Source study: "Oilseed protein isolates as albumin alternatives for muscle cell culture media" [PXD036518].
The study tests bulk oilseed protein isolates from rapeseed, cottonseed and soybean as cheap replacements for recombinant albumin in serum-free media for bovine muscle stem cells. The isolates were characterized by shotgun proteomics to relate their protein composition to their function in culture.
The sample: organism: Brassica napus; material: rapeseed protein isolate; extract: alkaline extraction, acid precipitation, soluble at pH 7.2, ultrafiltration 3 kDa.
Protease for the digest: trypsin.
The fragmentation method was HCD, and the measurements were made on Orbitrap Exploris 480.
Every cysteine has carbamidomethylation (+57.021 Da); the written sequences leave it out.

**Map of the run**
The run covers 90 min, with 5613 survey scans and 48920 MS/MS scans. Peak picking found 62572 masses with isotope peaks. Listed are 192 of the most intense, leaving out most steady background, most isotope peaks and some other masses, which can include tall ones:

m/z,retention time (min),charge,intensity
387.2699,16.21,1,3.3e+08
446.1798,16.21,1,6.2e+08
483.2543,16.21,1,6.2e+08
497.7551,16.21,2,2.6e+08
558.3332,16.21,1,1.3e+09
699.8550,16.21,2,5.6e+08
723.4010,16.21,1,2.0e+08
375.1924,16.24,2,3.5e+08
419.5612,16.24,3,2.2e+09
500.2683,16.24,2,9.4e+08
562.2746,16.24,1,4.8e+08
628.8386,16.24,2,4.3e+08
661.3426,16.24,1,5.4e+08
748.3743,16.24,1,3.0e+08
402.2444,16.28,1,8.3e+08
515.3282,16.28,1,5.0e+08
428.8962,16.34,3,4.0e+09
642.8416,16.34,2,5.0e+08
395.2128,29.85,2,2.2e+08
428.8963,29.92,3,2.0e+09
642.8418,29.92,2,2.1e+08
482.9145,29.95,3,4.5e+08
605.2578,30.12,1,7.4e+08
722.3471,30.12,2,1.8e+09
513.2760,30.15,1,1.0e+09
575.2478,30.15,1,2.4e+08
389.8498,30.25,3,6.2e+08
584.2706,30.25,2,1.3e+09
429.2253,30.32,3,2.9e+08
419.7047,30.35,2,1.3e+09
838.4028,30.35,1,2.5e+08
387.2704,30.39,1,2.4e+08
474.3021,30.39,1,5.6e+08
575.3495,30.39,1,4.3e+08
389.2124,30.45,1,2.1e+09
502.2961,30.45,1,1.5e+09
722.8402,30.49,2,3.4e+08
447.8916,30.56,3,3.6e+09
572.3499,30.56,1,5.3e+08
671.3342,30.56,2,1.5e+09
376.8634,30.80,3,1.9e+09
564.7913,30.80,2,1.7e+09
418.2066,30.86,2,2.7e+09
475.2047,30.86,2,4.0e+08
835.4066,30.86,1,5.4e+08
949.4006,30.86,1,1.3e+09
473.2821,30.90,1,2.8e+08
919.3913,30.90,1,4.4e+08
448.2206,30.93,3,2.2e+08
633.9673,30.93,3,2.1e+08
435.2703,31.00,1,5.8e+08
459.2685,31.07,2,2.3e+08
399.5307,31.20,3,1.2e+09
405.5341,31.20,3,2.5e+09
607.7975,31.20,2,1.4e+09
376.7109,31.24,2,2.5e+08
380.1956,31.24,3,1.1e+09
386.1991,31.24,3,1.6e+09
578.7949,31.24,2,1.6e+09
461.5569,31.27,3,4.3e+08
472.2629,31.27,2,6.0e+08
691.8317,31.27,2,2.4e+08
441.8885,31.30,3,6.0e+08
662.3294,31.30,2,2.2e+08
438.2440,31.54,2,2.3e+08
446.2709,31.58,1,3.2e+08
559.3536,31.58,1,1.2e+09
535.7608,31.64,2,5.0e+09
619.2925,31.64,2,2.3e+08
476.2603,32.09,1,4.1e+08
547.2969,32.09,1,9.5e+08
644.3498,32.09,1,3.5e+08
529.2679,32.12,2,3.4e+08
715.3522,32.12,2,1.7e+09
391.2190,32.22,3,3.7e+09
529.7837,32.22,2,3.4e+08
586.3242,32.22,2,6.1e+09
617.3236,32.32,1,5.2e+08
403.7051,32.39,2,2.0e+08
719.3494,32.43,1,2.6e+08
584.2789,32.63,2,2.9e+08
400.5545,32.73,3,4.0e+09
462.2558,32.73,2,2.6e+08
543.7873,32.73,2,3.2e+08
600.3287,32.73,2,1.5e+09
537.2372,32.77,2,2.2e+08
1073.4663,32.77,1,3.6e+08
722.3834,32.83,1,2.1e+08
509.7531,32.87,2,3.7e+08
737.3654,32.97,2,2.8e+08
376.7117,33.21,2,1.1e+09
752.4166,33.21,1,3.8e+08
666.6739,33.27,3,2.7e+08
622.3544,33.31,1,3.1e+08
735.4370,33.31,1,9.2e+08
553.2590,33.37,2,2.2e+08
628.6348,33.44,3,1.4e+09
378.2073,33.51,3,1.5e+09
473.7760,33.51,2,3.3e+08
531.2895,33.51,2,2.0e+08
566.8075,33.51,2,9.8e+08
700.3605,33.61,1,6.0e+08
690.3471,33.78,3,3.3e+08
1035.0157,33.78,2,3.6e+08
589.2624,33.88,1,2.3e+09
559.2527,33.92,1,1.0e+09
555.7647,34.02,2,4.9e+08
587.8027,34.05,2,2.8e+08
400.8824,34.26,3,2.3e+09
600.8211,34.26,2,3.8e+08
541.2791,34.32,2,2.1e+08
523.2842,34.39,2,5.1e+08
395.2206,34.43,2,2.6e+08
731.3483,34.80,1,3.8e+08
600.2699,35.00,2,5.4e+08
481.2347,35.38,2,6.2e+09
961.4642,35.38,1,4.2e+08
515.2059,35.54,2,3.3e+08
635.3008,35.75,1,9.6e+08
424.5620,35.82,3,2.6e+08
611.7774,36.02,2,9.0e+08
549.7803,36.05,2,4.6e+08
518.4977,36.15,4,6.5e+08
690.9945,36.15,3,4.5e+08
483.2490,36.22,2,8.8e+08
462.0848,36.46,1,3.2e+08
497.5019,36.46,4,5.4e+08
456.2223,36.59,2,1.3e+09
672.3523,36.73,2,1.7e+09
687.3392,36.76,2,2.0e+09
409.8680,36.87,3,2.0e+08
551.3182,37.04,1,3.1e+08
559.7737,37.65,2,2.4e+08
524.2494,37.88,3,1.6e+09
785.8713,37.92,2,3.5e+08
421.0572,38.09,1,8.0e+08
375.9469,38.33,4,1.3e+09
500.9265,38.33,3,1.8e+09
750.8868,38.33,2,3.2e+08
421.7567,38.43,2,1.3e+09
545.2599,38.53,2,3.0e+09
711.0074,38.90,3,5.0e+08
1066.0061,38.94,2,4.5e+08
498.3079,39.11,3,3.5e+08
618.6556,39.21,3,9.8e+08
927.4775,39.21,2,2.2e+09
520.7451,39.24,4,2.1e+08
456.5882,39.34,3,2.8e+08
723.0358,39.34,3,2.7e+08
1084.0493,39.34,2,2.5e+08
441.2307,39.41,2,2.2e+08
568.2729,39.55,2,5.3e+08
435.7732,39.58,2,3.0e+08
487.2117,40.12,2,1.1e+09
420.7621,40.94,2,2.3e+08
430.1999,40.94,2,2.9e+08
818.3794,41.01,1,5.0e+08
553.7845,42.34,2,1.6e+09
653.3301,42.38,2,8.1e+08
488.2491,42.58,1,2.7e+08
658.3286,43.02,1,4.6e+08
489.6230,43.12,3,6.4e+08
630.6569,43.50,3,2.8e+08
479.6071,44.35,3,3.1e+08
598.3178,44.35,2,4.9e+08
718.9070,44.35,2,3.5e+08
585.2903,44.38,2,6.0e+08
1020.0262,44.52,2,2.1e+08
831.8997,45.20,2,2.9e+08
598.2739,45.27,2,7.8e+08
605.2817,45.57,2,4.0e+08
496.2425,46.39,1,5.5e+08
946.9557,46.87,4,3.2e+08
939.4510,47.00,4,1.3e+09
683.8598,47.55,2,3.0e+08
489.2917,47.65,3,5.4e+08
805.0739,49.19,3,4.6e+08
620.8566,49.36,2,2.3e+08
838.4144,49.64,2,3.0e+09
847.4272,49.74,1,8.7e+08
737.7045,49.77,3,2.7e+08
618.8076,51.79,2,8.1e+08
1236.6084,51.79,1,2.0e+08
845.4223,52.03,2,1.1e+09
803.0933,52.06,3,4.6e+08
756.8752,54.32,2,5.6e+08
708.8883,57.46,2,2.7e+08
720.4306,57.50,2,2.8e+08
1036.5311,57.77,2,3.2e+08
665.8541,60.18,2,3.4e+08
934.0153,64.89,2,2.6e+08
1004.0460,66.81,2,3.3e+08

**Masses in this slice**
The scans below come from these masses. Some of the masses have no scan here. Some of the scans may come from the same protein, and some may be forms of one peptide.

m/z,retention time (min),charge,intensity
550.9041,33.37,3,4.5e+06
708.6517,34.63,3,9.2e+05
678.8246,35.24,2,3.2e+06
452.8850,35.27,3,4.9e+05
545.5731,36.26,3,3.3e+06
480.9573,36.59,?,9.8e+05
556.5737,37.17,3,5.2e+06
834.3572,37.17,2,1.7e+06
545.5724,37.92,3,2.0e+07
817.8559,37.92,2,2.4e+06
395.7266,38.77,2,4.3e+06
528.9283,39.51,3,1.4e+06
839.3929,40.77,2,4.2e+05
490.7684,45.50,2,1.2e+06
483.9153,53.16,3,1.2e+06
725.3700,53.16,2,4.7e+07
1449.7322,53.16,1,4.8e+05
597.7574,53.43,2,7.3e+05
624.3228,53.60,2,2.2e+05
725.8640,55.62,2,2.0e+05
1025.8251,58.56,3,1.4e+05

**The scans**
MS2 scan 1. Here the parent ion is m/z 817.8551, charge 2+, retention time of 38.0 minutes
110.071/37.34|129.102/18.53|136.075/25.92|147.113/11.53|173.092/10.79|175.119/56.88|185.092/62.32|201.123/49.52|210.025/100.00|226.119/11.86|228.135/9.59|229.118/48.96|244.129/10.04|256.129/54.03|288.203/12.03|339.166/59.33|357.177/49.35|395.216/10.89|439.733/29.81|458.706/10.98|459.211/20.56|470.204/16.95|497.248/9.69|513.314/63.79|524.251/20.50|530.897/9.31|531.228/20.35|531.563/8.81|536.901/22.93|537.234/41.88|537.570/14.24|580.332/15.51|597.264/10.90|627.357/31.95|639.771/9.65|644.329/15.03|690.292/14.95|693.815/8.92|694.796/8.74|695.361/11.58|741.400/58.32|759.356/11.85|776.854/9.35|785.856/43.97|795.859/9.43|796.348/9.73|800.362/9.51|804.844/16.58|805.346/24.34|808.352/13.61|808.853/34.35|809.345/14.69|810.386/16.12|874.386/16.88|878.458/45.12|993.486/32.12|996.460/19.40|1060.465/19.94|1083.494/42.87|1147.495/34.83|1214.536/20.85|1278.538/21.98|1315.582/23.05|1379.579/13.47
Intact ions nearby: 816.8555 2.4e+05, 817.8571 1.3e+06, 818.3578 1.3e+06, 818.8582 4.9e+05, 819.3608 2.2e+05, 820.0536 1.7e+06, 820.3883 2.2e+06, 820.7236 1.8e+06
Match: (+42.01)-AAATMSWDDGKHM(+15.99)R
Match probability: 99%
Peak identities:
* 175.119 = y1
* 459.211 = y3
* 644.329 = y5
* 759.356 = y6
* 874.386 = y7
* 1060.465 = y8
* 1147.495 = y9
* 1278.538 = y10
* 639.771 = y10 2+
* 1379.579 = y11
* 690.292 = y11 2+
* 185.092 = b2
* 256.129 = b3
* 357.177 = b4
* 395.216 = y3-CH4SO
* 580.332 = y5-CH4SO
* 695.361 = y6-CH4SO
* 810.386 = y7-CH4SO
* 996.460 = y8-CH4SO
* 1083.494 = y9-CH4SO
* 1214.536 = y10-CH4SO
* 1315.582 = y11-CH4SO
* 339.166 = b4-H2O
* 470.204 = b5-H2O
* 228.135 = a3
* 785.856 = precursor-CH4SO 2+
* 808.853 = precursor-H2O 2+
* 809.345 = precursor-NH3 2+
* 226.119 = internal AAT-H2O
* 244.129 = internal AAT
* 110.071 = imm(H)

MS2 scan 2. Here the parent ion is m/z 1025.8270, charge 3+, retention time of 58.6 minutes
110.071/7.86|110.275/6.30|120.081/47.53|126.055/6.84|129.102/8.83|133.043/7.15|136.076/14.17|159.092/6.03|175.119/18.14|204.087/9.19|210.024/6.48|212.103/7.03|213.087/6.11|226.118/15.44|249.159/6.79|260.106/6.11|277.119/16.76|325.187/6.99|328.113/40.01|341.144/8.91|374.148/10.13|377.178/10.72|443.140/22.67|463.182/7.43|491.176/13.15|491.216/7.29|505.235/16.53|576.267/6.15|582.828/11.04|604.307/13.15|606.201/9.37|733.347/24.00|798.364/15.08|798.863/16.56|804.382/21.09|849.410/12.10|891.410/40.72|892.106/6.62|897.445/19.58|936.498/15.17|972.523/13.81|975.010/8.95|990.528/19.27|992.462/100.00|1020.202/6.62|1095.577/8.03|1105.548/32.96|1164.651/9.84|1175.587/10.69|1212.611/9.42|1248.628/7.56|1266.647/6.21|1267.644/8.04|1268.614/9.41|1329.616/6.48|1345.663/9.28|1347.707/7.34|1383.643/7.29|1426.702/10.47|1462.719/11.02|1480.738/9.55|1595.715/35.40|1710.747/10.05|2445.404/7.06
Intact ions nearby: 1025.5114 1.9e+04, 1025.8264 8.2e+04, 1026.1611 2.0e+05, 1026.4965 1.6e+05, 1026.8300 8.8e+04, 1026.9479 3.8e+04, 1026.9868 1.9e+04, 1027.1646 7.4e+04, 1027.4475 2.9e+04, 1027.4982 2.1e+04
Match: K(+162.05)TLLGSEVFEVDPDDYITSAEVQSDR
Match probability: 30%
Other contenders: none of these (70%)
Peak identities:
* 175.119 = y1
* 377.178 = y3
* 505.235 = y4
* 604.307 = y5
* 733.347 = y6
* 804.382 = y7
* 891.410 = y8
* 992.462 = y9
* 1105.548 = y10
* 1268.614 = y11
* 1383.643 = y12
* 1595.715 = y14
* 798.364 = y14 2+
* 1710.747 = y15
* 990.528 = b8
* 1266.647 = b10
* 1480.738 = b12
* 972.523 = b8-H2O
* 1248.628 = b10-H2O
* 1347.707 = b11-H2O
* 1462.719 = b12-H2O
* 213.087 = internal DP
* 277.119 = internal FE
* 328.113 = internal DPD
* 443.140 = internal DPDD
* 491.176 = internal PDDY
* 491.216 = internal FEVD
* 120.081 = imm(F)
* 136.076 = imm(Y)
* 798.863 = y14 2+ isotope
* 1267.644 = b10 isotope

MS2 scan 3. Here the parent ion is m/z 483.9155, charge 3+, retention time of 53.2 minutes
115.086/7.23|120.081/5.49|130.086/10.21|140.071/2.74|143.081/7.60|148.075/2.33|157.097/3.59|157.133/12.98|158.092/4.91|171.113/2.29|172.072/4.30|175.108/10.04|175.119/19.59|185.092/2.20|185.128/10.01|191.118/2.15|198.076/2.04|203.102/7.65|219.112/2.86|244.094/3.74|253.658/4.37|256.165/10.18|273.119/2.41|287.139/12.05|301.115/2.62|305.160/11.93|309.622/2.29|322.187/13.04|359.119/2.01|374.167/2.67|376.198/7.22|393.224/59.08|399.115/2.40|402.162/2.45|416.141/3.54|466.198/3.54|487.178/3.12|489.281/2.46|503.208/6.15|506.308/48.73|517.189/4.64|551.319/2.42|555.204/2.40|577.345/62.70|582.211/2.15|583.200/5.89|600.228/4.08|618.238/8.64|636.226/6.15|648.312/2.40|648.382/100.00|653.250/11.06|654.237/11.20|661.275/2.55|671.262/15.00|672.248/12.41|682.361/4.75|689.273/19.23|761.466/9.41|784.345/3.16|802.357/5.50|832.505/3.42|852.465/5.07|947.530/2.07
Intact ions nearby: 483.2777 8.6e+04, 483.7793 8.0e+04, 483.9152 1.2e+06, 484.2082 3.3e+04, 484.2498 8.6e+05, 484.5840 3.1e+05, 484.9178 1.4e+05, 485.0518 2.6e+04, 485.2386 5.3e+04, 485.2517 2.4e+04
Match: TTGNEDAIAALAFR
Match probability: 99%
Peak identities:
* 175.119 = y1
* 322.187 = y2
* 393.224 = y3
* 506.308 = y4
* 253.658 = y4 2+
* 577.345 = y5
* 648.382 = y6
* 761.466 = y7
* 832.505 = y8
* 947.530 = y9
* 203.102 = b2
* 374.167 = b4
* 503.208 = b5
* 618.238 = b6
* 689.273 = b7
* 802.357 = b8
* 158.092 = y1-NH3
* 305.160 = y2-NH3
* 376.198 = y3-NH3
* 489.281 = y4-NH3
* 185.092 = b2-H2O
* 600.228 = b6-H2O
* 671.262 = b7-H2O
* 672.248 = b7-NH3
* 784.345 = b8-H2O
* 175.108 = a2
* 661.275 = a7
* 115.086 = internal AA-CO
* 143.081 = internal AA
* 157.133 = internal AI-CO
* 172.072 = internal GN
* 185.128 = internal AI
* 191.118 = internal AF-CO
* 219.112 = internal AF
* 244.094 = internal NE
* 256.165 = internal AIA
* 273.119 = internal TGN
* 301.115 = internal GNE
* 359.119 = internal NED
* 402.162 = internal TGNE
* 416.141 = internal GNED
* 120.081 = imm(F)

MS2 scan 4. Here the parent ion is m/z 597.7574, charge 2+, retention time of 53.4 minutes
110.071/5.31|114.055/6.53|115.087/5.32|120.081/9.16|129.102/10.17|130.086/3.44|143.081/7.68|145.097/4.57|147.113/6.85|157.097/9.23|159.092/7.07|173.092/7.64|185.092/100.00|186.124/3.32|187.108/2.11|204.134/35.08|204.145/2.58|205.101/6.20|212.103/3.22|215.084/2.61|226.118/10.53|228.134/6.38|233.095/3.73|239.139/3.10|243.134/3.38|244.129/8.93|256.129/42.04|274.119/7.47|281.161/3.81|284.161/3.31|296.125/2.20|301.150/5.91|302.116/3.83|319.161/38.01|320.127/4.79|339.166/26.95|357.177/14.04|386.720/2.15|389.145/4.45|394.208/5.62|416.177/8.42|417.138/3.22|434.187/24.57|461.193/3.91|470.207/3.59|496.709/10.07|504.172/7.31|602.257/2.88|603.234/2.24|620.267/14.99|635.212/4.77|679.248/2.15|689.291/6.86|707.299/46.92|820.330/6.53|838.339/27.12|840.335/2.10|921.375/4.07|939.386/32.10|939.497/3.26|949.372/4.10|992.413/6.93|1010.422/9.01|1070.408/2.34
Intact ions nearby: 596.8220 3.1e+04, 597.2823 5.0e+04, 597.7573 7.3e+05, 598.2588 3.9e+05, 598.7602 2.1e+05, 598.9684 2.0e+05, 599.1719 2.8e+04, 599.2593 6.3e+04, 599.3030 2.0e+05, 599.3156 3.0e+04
Against scan 1, this peptide measures about 440.20 Da lighter. The peaks in common include scan 1's b2, b3 and b4. Shifted by that mass: scan 1's y5 to 204.134 (y2 here), y6 to 319.161 (y3 here), y7 to 434.187 (y4 here), y8 to 620.267 (y5 here), y9 to 707.299 (y6 here).
Match: (+42.01)-AAATMSWDDGK
Match probability: 99%
Peak identities:
* 147.113 = y1
* 204.134 = y2
* 319.161 = y3
* 434.187 = y4
* 620.267 = y5
* 707.299 = y6
* 838.339 = y7
* 939.386 = y8
* 1010.422 = y9
* 114.055 = b1
* 185.092 = b2
* 256.129 = b3
* 357.177 = b4
* 129.102 = y1-H2O
* 130.086 = y1-NH3
* 186.124 = y2-H2O
* 187.108 = y2-NH3
* 301.150 = y3-H2O
* 416.177 = y4-H2O
* 602.257 = y5-H2O
* 689.291 = y6-H2O
* 820.330 = y7-H2O
* 921.375 = y8-H2O
* 461.193 = y8-H2O 2+
* 992.413 = y9-H2O
* 496.709 = y9-H2O 2+
* 339.166 = b4-H2O
* 470.207 = b5-H2O
* 157.097 = a2
* 228.134 = a3
* 115.087 = internal AA-CO
* 143.081 = internal AA
* 145.097 = internal AT-CO
* 173.092 = internal AT
* 205.101 = internal TM-CO
* 215.084 = internal TM-H2O
* 226.118 = internal AAT-H2O
* 233.095 = internal TM
* 244.129 = internal AAT
* 274.119 = internal SW
* 302.116 = internal WD
* 320.127 = internal TMS
* 389.145 = internal SWD
* 417.138 = internal WDD
* 504.172 = internal SWDD
* 159.092 = imm(W)

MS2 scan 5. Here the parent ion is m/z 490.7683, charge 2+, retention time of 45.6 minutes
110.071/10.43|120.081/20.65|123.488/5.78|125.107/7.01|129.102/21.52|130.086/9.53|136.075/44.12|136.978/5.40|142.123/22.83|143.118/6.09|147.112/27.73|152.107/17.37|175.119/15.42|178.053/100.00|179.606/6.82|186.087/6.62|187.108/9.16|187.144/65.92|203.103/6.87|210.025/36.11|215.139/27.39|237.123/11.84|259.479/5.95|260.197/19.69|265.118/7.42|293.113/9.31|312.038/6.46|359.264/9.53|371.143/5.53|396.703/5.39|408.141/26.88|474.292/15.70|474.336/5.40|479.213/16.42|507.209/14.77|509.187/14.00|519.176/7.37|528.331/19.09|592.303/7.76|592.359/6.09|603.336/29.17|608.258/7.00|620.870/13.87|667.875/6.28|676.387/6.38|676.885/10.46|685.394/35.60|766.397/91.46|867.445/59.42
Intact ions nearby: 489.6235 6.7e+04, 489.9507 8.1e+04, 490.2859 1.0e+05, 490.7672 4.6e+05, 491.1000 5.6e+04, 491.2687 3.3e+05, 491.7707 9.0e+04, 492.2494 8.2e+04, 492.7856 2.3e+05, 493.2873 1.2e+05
Match: LTYEDVIK
Match probability: 99%
Peak identities:
* 147.112 = y1
* 260.197 = y2
* 359.264 = y3
* 474.292 = y4
* 603.336 = y5
* 766.397 = y6
* 867.445 = y7
* 215.139 = b2
* 129.102 = y1-H2O
* 130.086 = y1-NH3
* 187.144 = a2
* 237.123 = internal TY-CO
* 265.118 = internal TY
* 293.113 = internal YE
* 408.141 = internal YED
* 507.209 = internal YEDV
* 509.187 = internal TYED
* 136.075 = imm(Y)

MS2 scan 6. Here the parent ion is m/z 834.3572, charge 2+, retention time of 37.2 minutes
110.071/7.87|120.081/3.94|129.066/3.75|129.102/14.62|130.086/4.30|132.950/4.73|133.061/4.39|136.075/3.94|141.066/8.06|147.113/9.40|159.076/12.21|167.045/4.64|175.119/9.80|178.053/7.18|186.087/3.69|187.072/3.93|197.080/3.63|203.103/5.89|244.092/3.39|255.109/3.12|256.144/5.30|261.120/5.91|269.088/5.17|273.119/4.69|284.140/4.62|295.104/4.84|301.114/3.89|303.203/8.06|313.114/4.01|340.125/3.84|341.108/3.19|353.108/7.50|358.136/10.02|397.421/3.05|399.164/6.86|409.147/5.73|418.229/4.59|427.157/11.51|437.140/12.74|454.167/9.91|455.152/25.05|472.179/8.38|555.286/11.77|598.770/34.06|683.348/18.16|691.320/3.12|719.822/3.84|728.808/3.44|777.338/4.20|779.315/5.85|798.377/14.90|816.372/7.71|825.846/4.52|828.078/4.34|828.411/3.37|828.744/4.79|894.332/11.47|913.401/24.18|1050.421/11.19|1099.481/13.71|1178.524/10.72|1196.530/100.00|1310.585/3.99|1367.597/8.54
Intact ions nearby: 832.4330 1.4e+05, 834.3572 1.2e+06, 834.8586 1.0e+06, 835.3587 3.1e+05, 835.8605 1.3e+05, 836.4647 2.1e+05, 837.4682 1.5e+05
Match: GGN(+0.98)AGNPWDDGAHDGVK
Match probability: 98%
Peak identities:
* 147.113 = y1
* 303.203 = y3
* 418.229 = y4
* 555.286 = y5
* 683.348 = y7
* 798.377 = y8
* 913.401 = y9
* 1099.481 = y10
* 1196.530 = y11
* 598.770 = y11 2+
* 1310.585 = y12
* 1367.597 = y13
* 719.822 = y14 2+
* 777.338 = y15 2+
* 301.114 = b4
* 358.136 = b5
* 472.179 = b6
* 129.102 = y1-H2O
* 130.086 = y1-NH3
* 1178.524 = y11-H2O
* 340.125 = b5-H2O
* 341.108 = b5-NH3
* 454.167 = b6-H2O
* 455.152 = b6-NH3
* 273.119 = a4
* 825.846 = precursor-NH3 2+
* 129.066 = internal AG
* 159.076 = internal N(+0.98)A-CO
* 187.072 = internal N(+0.98)A
* 244.092 = internal GN(+0.98)A
* 256.144 = internal PW-CO
* 284.140 = internal PW
* 399.164 = internal PWD
* 110.071 = imm(H)

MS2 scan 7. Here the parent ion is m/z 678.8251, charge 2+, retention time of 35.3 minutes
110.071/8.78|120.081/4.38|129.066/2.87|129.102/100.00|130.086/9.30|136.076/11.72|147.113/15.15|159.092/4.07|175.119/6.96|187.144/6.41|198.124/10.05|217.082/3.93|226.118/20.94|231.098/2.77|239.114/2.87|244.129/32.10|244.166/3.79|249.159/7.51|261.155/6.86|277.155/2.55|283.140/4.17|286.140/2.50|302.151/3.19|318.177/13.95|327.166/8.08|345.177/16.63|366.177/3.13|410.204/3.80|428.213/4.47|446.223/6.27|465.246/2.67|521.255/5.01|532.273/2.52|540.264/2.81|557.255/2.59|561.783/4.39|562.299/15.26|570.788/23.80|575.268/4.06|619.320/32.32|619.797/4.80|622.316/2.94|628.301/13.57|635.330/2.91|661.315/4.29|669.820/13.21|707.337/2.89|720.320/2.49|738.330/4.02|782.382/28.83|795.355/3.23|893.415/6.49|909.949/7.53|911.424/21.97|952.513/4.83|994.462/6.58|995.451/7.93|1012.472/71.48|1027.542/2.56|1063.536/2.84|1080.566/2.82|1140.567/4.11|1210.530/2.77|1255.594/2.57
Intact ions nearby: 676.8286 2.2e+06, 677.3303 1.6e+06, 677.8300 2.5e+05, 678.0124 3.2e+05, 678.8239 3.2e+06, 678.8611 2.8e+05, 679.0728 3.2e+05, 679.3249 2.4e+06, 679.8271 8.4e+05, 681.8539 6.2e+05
Match: TN(+0.98)KTEYGPFGNK
Match probability: 99%
Peak identities:
* 147.113 = y1
* 261.155 = y2
* 318.177 = y3
* 465.246 = y4
* 562.299 = y5
* 619.320 = y6
* 782.382 = y7
* 911.424 = y8
* 1012.472 = y9
* 1140.567 = y10
* 570.788 = y10 2+
* 1255.594 = y11
* 628.301 = y11 2+
* 217.082 = b2
* 345.177 = b3
* 446.223 = b4
* 575.268 = b5
* 738.330 = b6
* 795.355 = b7
* 1210.530 = b11
* 129.102 = y1-H2O
* 130.086 = y1-NH3
* 244.129 = y2-NH3
* 893.415 = y8-H2O
* 994.462 = y9-H2O
* 995.451 = y9-NH3
* 561.783 = y10-H2O 2+
* 327.166 = b3-H2O
* 428.213 = b4-H2O
* 557.255 = b5-H2O
* 720.320 = b6-H2O
* 669.820 = precursor-H2O 2+
* 231.098 = internal TE
* 302.151 = internal GPF
* 120.081 = imm(F)
* 136.076 = imm(Y)

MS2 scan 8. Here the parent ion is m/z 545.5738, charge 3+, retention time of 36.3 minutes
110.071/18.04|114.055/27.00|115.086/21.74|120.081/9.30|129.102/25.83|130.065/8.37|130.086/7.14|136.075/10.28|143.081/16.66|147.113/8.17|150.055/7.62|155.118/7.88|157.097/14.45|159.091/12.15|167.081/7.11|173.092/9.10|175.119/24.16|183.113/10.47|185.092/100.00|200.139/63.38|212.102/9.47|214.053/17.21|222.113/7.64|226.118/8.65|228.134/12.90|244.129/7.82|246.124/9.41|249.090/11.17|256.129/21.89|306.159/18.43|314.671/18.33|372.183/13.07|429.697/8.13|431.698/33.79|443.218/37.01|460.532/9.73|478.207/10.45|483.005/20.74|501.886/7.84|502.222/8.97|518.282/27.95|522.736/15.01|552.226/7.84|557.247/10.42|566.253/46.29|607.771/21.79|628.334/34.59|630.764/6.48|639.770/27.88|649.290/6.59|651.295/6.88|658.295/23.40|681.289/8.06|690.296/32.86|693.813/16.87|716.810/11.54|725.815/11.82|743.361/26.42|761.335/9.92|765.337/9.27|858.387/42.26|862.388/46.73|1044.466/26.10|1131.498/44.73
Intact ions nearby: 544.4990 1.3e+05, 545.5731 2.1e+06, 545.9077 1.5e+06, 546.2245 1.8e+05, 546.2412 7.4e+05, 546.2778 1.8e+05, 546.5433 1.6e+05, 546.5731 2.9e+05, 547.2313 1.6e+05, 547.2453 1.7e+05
The same neutral mass as scan 1, in a different charge state, but 2 min earlier. A modification may sit on another residue here, which would move the fragments between the two sites. Recurring here: that scan's b2, b3, y1, y10 2+ and y11 2+.
Match: (+42.01)-AAATM(+15.99)SWDDGKHMR
Match probability: 99%
Peak identities:
* 175.119 = y1
* 306.159 = y2
* 443.218 = y3
* 222.113 = y3 2+
* 628.334 = y5
* 314.671 = y5 2+
* 743.361 = y6
* 372.183 = y6 2+
* 858.387 = y7
* 429.697 = y7 2+
* 1044.466 = y8
* 522.736 = y8 2+
* 1131.498 = y9
* 566.253 = y9 2+
* 639.770 = y10 2+
* 690.296 = y11 2+
* 460.532 = y11 3+
* 725.815 = y12 2+
* 761.335 = y13 2+
* 114.055 = b1
* 185.092 = b2
* 256.129 = b3
* 557.247 = y9-H2O 2+
* 607.771 = y10-CH4SO 2+
* 630.764 = y10-H2O 2+
* 658.295 = y11-CH4SO 2+
* 681.289 = y11-H2O 2+
* 693.813 = y12-CH4SO 2+
* 716.810 = y12-H2O 2+
* 167.081 = b2-H2O
* 157.097 = a2
* 228.134 = a3
* 115.086 = internal AA-CO
* 143.081 = internal AA
* 173.092 = internal AT
* 226.118 = internal AAT-H2O
* 244.129 = internal AAT
* 249.090 = internal TM(+15.99)
* 110.071 = imm(H)
* 159.091 = imm(W)
Probably mixed in: NLPNVCNMK (2+, m/z 545.26): y1 147.113, y4 552.226, y5 651.295, y6 765.337, y7 862.388

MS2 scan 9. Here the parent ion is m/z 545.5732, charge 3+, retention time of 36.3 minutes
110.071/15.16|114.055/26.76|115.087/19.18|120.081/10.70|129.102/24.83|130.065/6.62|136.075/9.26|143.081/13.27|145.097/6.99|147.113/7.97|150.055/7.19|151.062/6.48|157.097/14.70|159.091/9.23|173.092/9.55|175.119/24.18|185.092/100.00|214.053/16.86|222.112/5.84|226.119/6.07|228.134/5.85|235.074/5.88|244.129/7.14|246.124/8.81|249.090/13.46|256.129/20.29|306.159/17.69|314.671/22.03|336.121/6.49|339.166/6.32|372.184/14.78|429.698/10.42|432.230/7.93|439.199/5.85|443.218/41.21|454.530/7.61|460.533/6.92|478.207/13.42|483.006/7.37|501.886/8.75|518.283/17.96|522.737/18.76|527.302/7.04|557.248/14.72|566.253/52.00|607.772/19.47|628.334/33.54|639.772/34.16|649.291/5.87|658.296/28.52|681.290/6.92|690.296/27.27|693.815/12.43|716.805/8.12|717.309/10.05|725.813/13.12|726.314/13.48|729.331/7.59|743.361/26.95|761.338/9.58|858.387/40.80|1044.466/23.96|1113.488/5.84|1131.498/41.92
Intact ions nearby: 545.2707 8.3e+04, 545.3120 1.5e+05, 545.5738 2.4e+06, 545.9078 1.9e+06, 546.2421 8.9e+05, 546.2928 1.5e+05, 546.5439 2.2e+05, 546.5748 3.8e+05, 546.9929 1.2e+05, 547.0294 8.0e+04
Same precursor as scan 8 and at about the same time. The peaks in common include that scan's y8 2+, y9, y9 2+, y10 2+, y11 2+, y11 3+, y12 2+ and y13 2+.
Match: (+42.01)-AAATM(+15.99)SWDDGKHMR
Match probability: 99%
Peak identities:
* 175.119 = y1
* 306.159 = y2
* 443.218 = y3
* 222.112 = y3 2+
* 628.334 = y5
* 314.671 = y5 2+
* 743.361 = y6
* 372.184 = y6 2+
* 858.387 = y7
* 429.698 = y7 2+
* 1044.466 = y8
* 522.737 = y8 2+
* 1131.498 = y9
* 566.253 = y9 2+
* 639.772 = y10 2+
* 690.296 = y11 2+
* 460.533 = y11 3+
* 725.813 = y12 2+
* 761.338 = y13 2+
* 114.055 = b1
* 185.092 = b2
* 256.129 = b3
* 1113.488 = y9-H2O
* 557.248 = y9-H2O 2+
* 607.772 = y10-CH4SO 2+
* 658.296 = y11-CH4SO 2+
* 681.290 = y11-H2O 2+
* 693.815 = y12-CH4SO 2+
* 716.805 = y12-H2O 2+
* 729.331 = y13-CH4SO 2+
* 339.166 = b4-H2O
* 157.097 = a2
* 228.134 = a3
* 115.087 = internal AA-CO
* 143.081 = internal AA
* 145.097 = internal AT-CO
* 173.092 = internal AT
* 226.119 = internal AAT-H2O
* 235.074 = internal M(+15.99)S
* 244.129 = internal AAT
* 249.090 = internal TM(+15.99)
* 336.121 = internal TM(+15.99)S
* 110.071 = imm(H)
* 159.091 = imm(W)
* 717.309 = y12-H2O 2+ isotope
* 726.314 = y12 2+ isotope

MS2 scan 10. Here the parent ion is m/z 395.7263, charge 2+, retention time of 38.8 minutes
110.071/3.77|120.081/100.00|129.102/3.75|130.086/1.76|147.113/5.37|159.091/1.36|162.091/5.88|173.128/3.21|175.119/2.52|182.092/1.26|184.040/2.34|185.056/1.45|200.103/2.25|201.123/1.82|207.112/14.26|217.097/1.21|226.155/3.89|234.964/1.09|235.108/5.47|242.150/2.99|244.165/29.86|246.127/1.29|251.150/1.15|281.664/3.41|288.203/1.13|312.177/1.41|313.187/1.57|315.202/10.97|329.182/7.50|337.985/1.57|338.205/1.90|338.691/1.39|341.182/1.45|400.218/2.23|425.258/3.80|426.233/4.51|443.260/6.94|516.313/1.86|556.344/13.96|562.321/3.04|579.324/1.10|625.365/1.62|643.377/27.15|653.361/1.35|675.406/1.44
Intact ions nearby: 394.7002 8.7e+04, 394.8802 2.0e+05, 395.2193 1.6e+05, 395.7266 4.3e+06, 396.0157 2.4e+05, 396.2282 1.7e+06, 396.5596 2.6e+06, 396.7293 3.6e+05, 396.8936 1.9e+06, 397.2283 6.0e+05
Match: FSIQAPK
Match probability: 99%
Peak identities:
* 147.113 = y1
* 244.165 = y2
* 315.202 = y3
* 443.260 = y4
* 556.344 = y5
* 643.377 = y6
* 235.108 = b2
* 129.102 = y1-H2O
* 130.086 = y1-NH3
* 226.155 = y2-H2O
* 426.233 = y4-NH3
* 625.365 = y6-H2O
* 313.187 = y6-H2O 2+
* 217.097 = b2-H2O
* 207.112 = a2
* 173.128 = internal SI-CO
* 200.103 = internal QA
* 201.123 = internal SI
* 242.150 = internal IQ
* 329.182 = internal SIQ
* 400.218 = internal SIQA
* 120.081 = imm(F)

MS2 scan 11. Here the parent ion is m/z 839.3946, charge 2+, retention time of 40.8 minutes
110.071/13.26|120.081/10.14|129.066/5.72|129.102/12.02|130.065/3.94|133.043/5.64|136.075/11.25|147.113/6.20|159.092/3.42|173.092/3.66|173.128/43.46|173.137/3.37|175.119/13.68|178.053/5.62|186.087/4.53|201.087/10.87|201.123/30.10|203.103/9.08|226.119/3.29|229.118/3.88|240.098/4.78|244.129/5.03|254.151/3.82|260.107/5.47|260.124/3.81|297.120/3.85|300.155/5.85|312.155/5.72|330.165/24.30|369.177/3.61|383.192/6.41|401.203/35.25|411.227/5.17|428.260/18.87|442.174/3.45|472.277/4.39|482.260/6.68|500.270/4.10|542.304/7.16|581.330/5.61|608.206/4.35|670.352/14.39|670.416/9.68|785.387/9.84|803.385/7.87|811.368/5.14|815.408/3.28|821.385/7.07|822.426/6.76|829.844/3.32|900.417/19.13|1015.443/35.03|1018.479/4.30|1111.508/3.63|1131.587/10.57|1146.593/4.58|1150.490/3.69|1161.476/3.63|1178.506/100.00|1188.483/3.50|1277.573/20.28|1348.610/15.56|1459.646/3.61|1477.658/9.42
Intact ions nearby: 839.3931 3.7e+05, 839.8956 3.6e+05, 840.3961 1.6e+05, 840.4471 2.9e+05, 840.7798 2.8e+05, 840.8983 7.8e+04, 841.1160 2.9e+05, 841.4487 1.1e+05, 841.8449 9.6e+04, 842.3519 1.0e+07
Match: SIEAVYDDDQNPK(+27.99)R
Match probability: 90%
Peak identities:
* 175.119 = y1
* 428.260 = y3
* 542.304 = y4
* 785.387 = y6
* 900.417 = y7
* 1015.443 = y8
* 1178.506 = y9
* 1277.573 = y10
* 1348.610 = y11
* 1477.658 = y12
* 201.123 = b2
* 330.165 = b3
* 401.203 = b4
* 500.270 = b5
* 1161.476 = y9-NH3
* 1459.646 = y12-H2O
* 312.155 = b3-H2O
* 383.192 = b4-H2O
* 482.260 = b5-H2O
* 173.128 = a2
* 472.277 = a5
* 173.092 = internal EA-CO
* 201.087 = internal EA
* 254.151 = internal PK(+27.99)
* 300.155 = internal EAV
* 136.075 = imm(Y)

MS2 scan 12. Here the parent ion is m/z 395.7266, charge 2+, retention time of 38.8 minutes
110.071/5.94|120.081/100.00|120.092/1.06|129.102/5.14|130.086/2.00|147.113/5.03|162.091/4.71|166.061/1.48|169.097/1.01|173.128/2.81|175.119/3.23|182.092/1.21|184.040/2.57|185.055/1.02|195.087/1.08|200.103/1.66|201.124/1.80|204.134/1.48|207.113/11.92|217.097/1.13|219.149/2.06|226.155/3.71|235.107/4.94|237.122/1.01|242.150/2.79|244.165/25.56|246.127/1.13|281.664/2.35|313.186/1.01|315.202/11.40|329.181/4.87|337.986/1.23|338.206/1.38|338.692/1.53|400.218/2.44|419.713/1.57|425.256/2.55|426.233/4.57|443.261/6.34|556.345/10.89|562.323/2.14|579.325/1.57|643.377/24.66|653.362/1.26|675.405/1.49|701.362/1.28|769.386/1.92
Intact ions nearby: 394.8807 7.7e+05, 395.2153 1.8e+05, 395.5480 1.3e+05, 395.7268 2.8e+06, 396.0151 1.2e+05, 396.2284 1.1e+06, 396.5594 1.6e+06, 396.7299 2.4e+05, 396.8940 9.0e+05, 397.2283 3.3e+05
Same precursor as scan 10 and at about the same time. Recurring here: that scan's b2, y1, y2, y3, y4, y5 and y6.
Match: FSIQAPK
Match probability: 99%
Peak identities:
* 147.113 = y1
* 244.165 = y2
* 315.202 = y3
* 443.261 = y4
* 556.345 = y5
* 643.377 = y6
* 235.107 = b2
* 129.102 = y1-H2O
* 130.086 = y1-NH3
* 226.155 = y2-H2O
* 426.233 = y4-NH3
* 313.186 = y6-H2O 2+
* 217.097 = b2-H2O
* 207.113 = a2
* 169.097 = internal AP
* 173.128 = internal SI-CO
* 200.103 = internal QA
* 201.124 = internal SI
* 242.150 = internal IQ
* 329.181 = internal SIQ
* 400.218 = internal SIQA
* 120.081 = imm(F)

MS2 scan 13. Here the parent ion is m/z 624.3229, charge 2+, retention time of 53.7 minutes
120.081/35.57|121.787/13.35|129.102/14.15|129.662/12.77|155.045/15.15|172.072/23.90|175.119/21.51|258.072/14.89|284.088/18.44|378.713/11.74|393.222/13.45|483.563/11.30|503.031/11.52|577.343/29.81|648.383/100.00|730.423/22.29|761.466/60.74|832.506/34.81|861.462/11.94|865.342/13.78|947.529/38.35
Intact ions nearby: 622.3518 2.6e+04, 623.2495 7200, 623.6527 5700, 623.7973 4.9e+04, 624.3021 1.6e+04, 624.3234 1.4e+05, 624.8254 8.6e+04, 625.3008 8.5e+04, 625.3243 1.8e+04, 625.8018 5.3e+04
Relative to scan 3, the neutral mass is about 202.09 Da lighter. Recurring here: that scan's y1, y3, y5, y6, y7, y8 and y9. Shifted by that mass: scan 3's b4 to 172.072 (b2 here).
Match: GNEDAIAALAFR
Match probability: 99%
Peak identities:
* 175.119 = y1
* 393.222 = y3
* 577.343 = y5
* 648.383 = y6
* 761.466 = y7
* 832.506 = y8
* 947.529 = y9
* 172.072 = b2
* 155.045 = b2-NH3
* 284.088 = b3-NH3
* 120.081 = imm(F)

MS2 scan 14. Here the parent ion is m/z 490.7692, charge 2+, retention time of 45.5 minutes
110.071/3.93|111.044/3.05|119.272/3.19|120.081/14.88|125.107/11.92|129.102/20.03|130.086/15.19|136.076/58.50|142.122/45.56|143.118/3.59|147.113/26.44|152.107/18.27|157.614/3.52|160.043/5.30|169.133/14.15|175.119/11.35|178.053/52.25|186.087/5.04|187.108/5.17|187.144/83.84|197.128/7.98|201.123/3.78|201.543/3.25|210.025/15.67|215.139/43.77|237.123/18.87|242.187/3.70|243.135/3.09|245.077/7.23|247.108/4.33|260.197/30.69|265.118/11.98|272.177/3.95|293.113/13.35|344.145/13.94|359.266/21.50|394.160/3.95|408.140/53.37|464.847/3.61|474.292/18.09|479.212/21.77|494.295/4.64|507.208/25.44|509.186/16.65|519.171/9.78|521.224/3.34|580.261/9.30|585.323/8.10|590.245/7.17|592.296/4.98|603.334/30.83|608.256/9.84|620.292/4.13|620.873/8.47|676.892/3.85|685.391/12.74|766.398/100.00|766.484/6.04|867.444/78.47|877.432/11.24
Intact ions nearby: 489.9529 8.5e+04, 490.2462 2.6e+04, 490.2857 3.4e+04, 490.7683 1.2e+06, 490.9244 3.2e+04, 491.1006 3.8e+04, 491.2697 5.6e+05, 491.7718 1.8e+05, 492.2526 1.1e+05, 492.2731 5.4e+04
The same precursor as scan 5 and at about the same time. Shared peaks include that scan's b2, y1, y2, y3, y4, y5, y6 and y7.
Match: LTYEDVIK
Match probability: 99%
Peak identities:
* 147.113 = y1
* 260.197 = y2
* 359.266 = y3
* 474.292 = y4
* 603.334 = y5
* 766.398 = y6
* 867.444 = y7
* 215.139 = b2
* 129.102 = y1-H2O
* 130.086 = y1-NH3
* 242.187 = y2-H2O
* 585.323 = y5-H2O
* 197.128 = b2-H2O
* 187.144 = a2
* 237.123 = internal TY-CO
* 245.077 = internal ED
* 247.108 = internal TY-H2O
* 265.118 = internal TY
* 293.113 = internal YE
* 344.145 = internal EDV
* 394.160 = internal TYE
* 408.140 = internal YED
* 507.208 = internal YEDV
* 509.186 = internal TYED
* 136.076 = imm(Y)

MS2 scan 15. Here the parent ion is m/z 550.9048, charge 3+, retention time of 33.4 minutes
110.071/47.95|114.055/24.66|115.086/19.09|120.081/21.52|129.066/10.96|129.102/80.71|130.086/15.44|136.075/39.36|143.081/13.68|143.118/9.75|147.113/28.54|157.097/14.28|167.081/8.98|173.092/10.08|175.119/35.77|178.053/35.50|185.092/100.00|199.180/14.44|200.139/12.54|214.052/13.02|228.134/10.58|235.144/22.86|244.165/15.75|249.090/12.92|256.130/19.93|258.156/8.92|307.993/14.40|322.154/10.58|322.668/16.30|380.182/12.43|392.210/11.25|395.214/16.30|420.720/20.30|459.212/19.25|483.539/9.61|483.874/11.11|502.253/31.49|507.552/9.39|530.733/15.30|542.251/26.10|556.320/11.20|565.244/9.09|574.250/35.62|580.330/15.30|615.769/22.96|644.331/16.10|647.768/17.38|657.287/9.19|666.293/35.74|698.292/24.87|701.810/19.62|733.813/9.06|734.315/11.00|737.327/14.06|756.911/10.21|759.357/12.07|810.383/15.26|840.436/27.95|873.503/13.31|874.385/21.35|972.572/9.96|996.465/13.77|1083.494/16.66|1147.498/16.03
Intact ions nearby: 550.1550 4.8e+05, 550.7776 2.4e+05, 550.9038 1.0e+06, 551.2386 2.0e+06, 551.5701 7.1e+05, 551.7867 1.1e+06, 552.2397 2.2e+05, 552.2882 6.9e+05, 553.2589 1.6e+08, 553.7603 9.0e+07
Against scan 8, the neutral mass is about 15.99 Da heavier. The peaks in common include that scan's b1, b2, b3 and y1. Moved by the same mass, divided by the ion's charge: scan 8's y2 to 322.154, y3 to 459.212, y5 to 644.331, y5 2+ to 322.668, y6 to 759.357.
Match: (+42.01)-AAATM(+15.99)SWDDGKHM(+15.99)R
Match probability: 99%
Peak identities:
* 175.119 = y1
* 322.154 = y2
* 459.212 = y3
* 644.331 = y5
* 322.668 = y5 2+
* 759.357 = y6
* 380.182 = y6 2+
* 874.385 = y7
* 530.733 = y8 2+
* 1147.498 = y9
* 574.250 = y9 2+
* 647.768 = y10 2+
* 698.292 = y11 2+
* 733.813 = y12 2+
* 114.055 = b1
* 185.092 = b2
* 256.130 = b3
* 258.156 = y2-CH4SO
* 395.214 = y3-CH4SO
* 580.330 = y5-CH4SO
* 810.383 = y7-CH4SO
* 996.465 = y8-CH4SO
* 1083.494 = y9-CH4SO
* 542.251 = y9-CH4SO 2+
* 565.244 = y9-H2O 2+
* 615.769 = y10-CH4SO 2+
* 666.293 = y11-CH4SO 2+
* 701.810 = y12-CH4SO 2+
* 167.081 = b2-H2O
* 157.097 = a2
* 228.134 = a3
* 110.071 = imm(H)
* 734.315 = y12 2+ isotope

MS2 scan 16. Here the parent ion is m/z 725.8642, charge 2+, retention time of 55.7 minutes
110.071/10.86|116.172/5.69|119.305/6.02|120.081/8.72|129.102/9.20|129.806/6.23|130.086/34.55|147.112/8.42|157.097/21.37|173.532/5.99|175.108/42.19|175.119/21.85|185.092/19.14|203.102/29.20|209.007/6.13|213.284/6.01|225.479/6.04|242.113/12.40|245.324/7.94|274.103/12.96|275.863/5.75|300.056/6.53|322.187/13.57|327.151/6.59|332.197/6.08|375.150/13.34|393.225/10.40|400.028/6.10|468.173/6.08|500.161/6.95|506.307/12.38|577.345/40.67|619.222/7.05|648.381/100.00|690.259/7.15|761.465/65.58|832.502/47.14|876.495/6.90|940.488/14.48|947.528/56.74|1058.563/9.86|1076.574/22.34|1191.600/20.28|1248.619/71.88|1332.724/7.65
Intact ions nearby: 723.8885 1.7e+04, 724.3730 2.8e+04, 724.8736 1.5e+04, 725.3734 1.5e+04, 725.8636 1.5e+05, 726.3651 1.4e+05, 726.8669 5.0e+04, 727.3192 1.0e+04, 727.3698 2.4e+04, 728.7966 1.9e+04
Relative to scan 3, the neutral mass is about 0.99 Da heavier. Shared peaks include that scan's y2, y3, y4, y5, y6, y7, y8 and y9. Shifted by that mass: scan 3's b4 to 375.150, b6 to 619.222, b7 to 690.259.
Match: TTGN(+0.98)EDAIAALAFR
Match probability: 99%
Peak identities:
* 175.119 = y1
* 322.187 = y2
* 393.225 = y3
* 506.307 = y4
* 577.345 = y5
* 648.381 = y6
* 761.465 = y7
* 832.502 = y8
* 947.528 = y9
* 1076.574 = y10
* 1191.600 = y11
* 1248.619 = y12
* 203.102 = b2
* 375.150 = b4
* 619.222 = b6
* 690.259 = b7
* 1058.563 = y10-H2O
* 185.092 = b2-H2O
* 242.113 = b3-H2O
* 175.108 = a2
* 274.103 = internal TGN(+0.98)
* 332.197 = internal LAF
* 120.081 = imm(F)

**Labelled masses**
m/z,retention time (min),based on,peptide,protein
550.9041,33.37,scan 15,(+42.01)-AAATM(+15.99)SWDDGKHM(+15.99)R,Jacalin-type lectin domain-containing protein (A0ABQ8ENJ6)
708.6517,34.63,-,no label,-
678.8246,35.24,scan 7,TN(+0.98)KTEYGPFGNK,a variant or close relative of Jacalin-type lectin domain-containing protein (A0ABQ8ENJ6)
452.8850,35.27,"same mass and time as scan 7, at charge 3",TN(+0.98)KTEYGPFGNK,a variant or close relative of Jacalin-type lectin domain-containing protein (A0ABQ8ENJ6)
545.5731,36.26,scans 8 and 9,(+42.01)-AAATM(+15.99)SWDDGKHMR,Jacalin-type lectin domain-containing protein (A0ABQ8ENJ6)
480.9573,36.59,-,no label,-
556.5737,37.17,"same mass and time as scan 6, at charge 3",GGN(+0.98)AGNPWDDGAHDGVK,a variant or close relative of Jacalin-type lectin domain-containing protein (A0ABQ8ENJ6)
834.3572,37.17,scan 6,GGN(+0.98)AGNPWDDGAHDGVK,a variant or close relative of Jacalin-type lectin domain-containing protein (A0ABQ8ENJ6)
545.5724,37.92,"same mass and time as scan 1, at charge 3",(+42.01)-AAATMSWDDGKHM(+15.99)R,Jacalin-type lectin domain-containing protein (A0ABQ8ENJ6)
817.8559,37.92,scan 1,(+42.01)-AAATMSWDDGKHM(+15.99)R,Jacalin-type lectin domain-containing protein (A0ABQ8ENJ6)
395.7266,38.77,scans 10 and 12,FSIQAPK,a variant or close relative of Jacalin-type lectin domain-containing protein (A0ABQ8ENJ6)
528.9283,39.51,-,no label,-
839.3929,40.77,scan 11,SIEAVYDDDQNPK(+27.99)R,a variant or close relative of Jacalin-type lectin domain-containing protein (A0ABQ8ENJ6)
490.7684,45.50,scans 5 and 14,LTYEDVIK,a variant or close relative of Jacalin-type lectin domain-containing protein (A0ABQ8ENJ6)
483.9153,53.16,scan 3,TTGNEDAIAALAFR,a variant or close relative of Jacalin-type lectin domain-containing protein (A0ABQ8ENJ6)
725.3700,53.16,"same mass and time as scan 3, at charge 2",TTGNEDAIAALAFR,a variant or close relative of Jacalin-type lectin domain-containing protein (A0ABQ8ENJ6)
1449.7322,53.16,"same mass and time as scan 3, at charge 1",TTGNEDAIAALAFR,a variant or close relative of Jacalin-type lectin domain-containing protein (A0ABQ8ENJ6)
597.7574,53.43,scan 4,(+42.01)-AAATMSWDDGK,Jacalin-type lectin domain-containing protein (A0ABQ8ENJ6)
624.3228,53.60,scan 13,GNEDAIAALAFR,a variant or close relative of Jacalin-type lectin domain-containing protein (A0ABQ8ENJ6)
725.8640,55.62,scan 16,TTGN(+0.98)EDAIAALAFR,a variant or close relative of Jacalin-type lectin domain-containing protein (A0ABQ8ENJ6)
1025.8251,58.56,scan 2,K(+162.05)TLLGSEVFEVDPDDYITSAEVQSDR (only a guess),"a variant or close relative of Jacalin-type lectin domain-containing protein (A0ABQ8ENJ6), if the peptide is right"

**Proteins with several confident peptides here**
- Scans 1, 3, 4, 5, 6, 7, 8, 9, 10, 11, 12, 13, 14, 15 and 16: 9 peptides of Jacalin-type lectin domain-containing protein (HID58_002894, A0ABQ8ENJ6) or of its close relatives. Scan 2 may belong here too.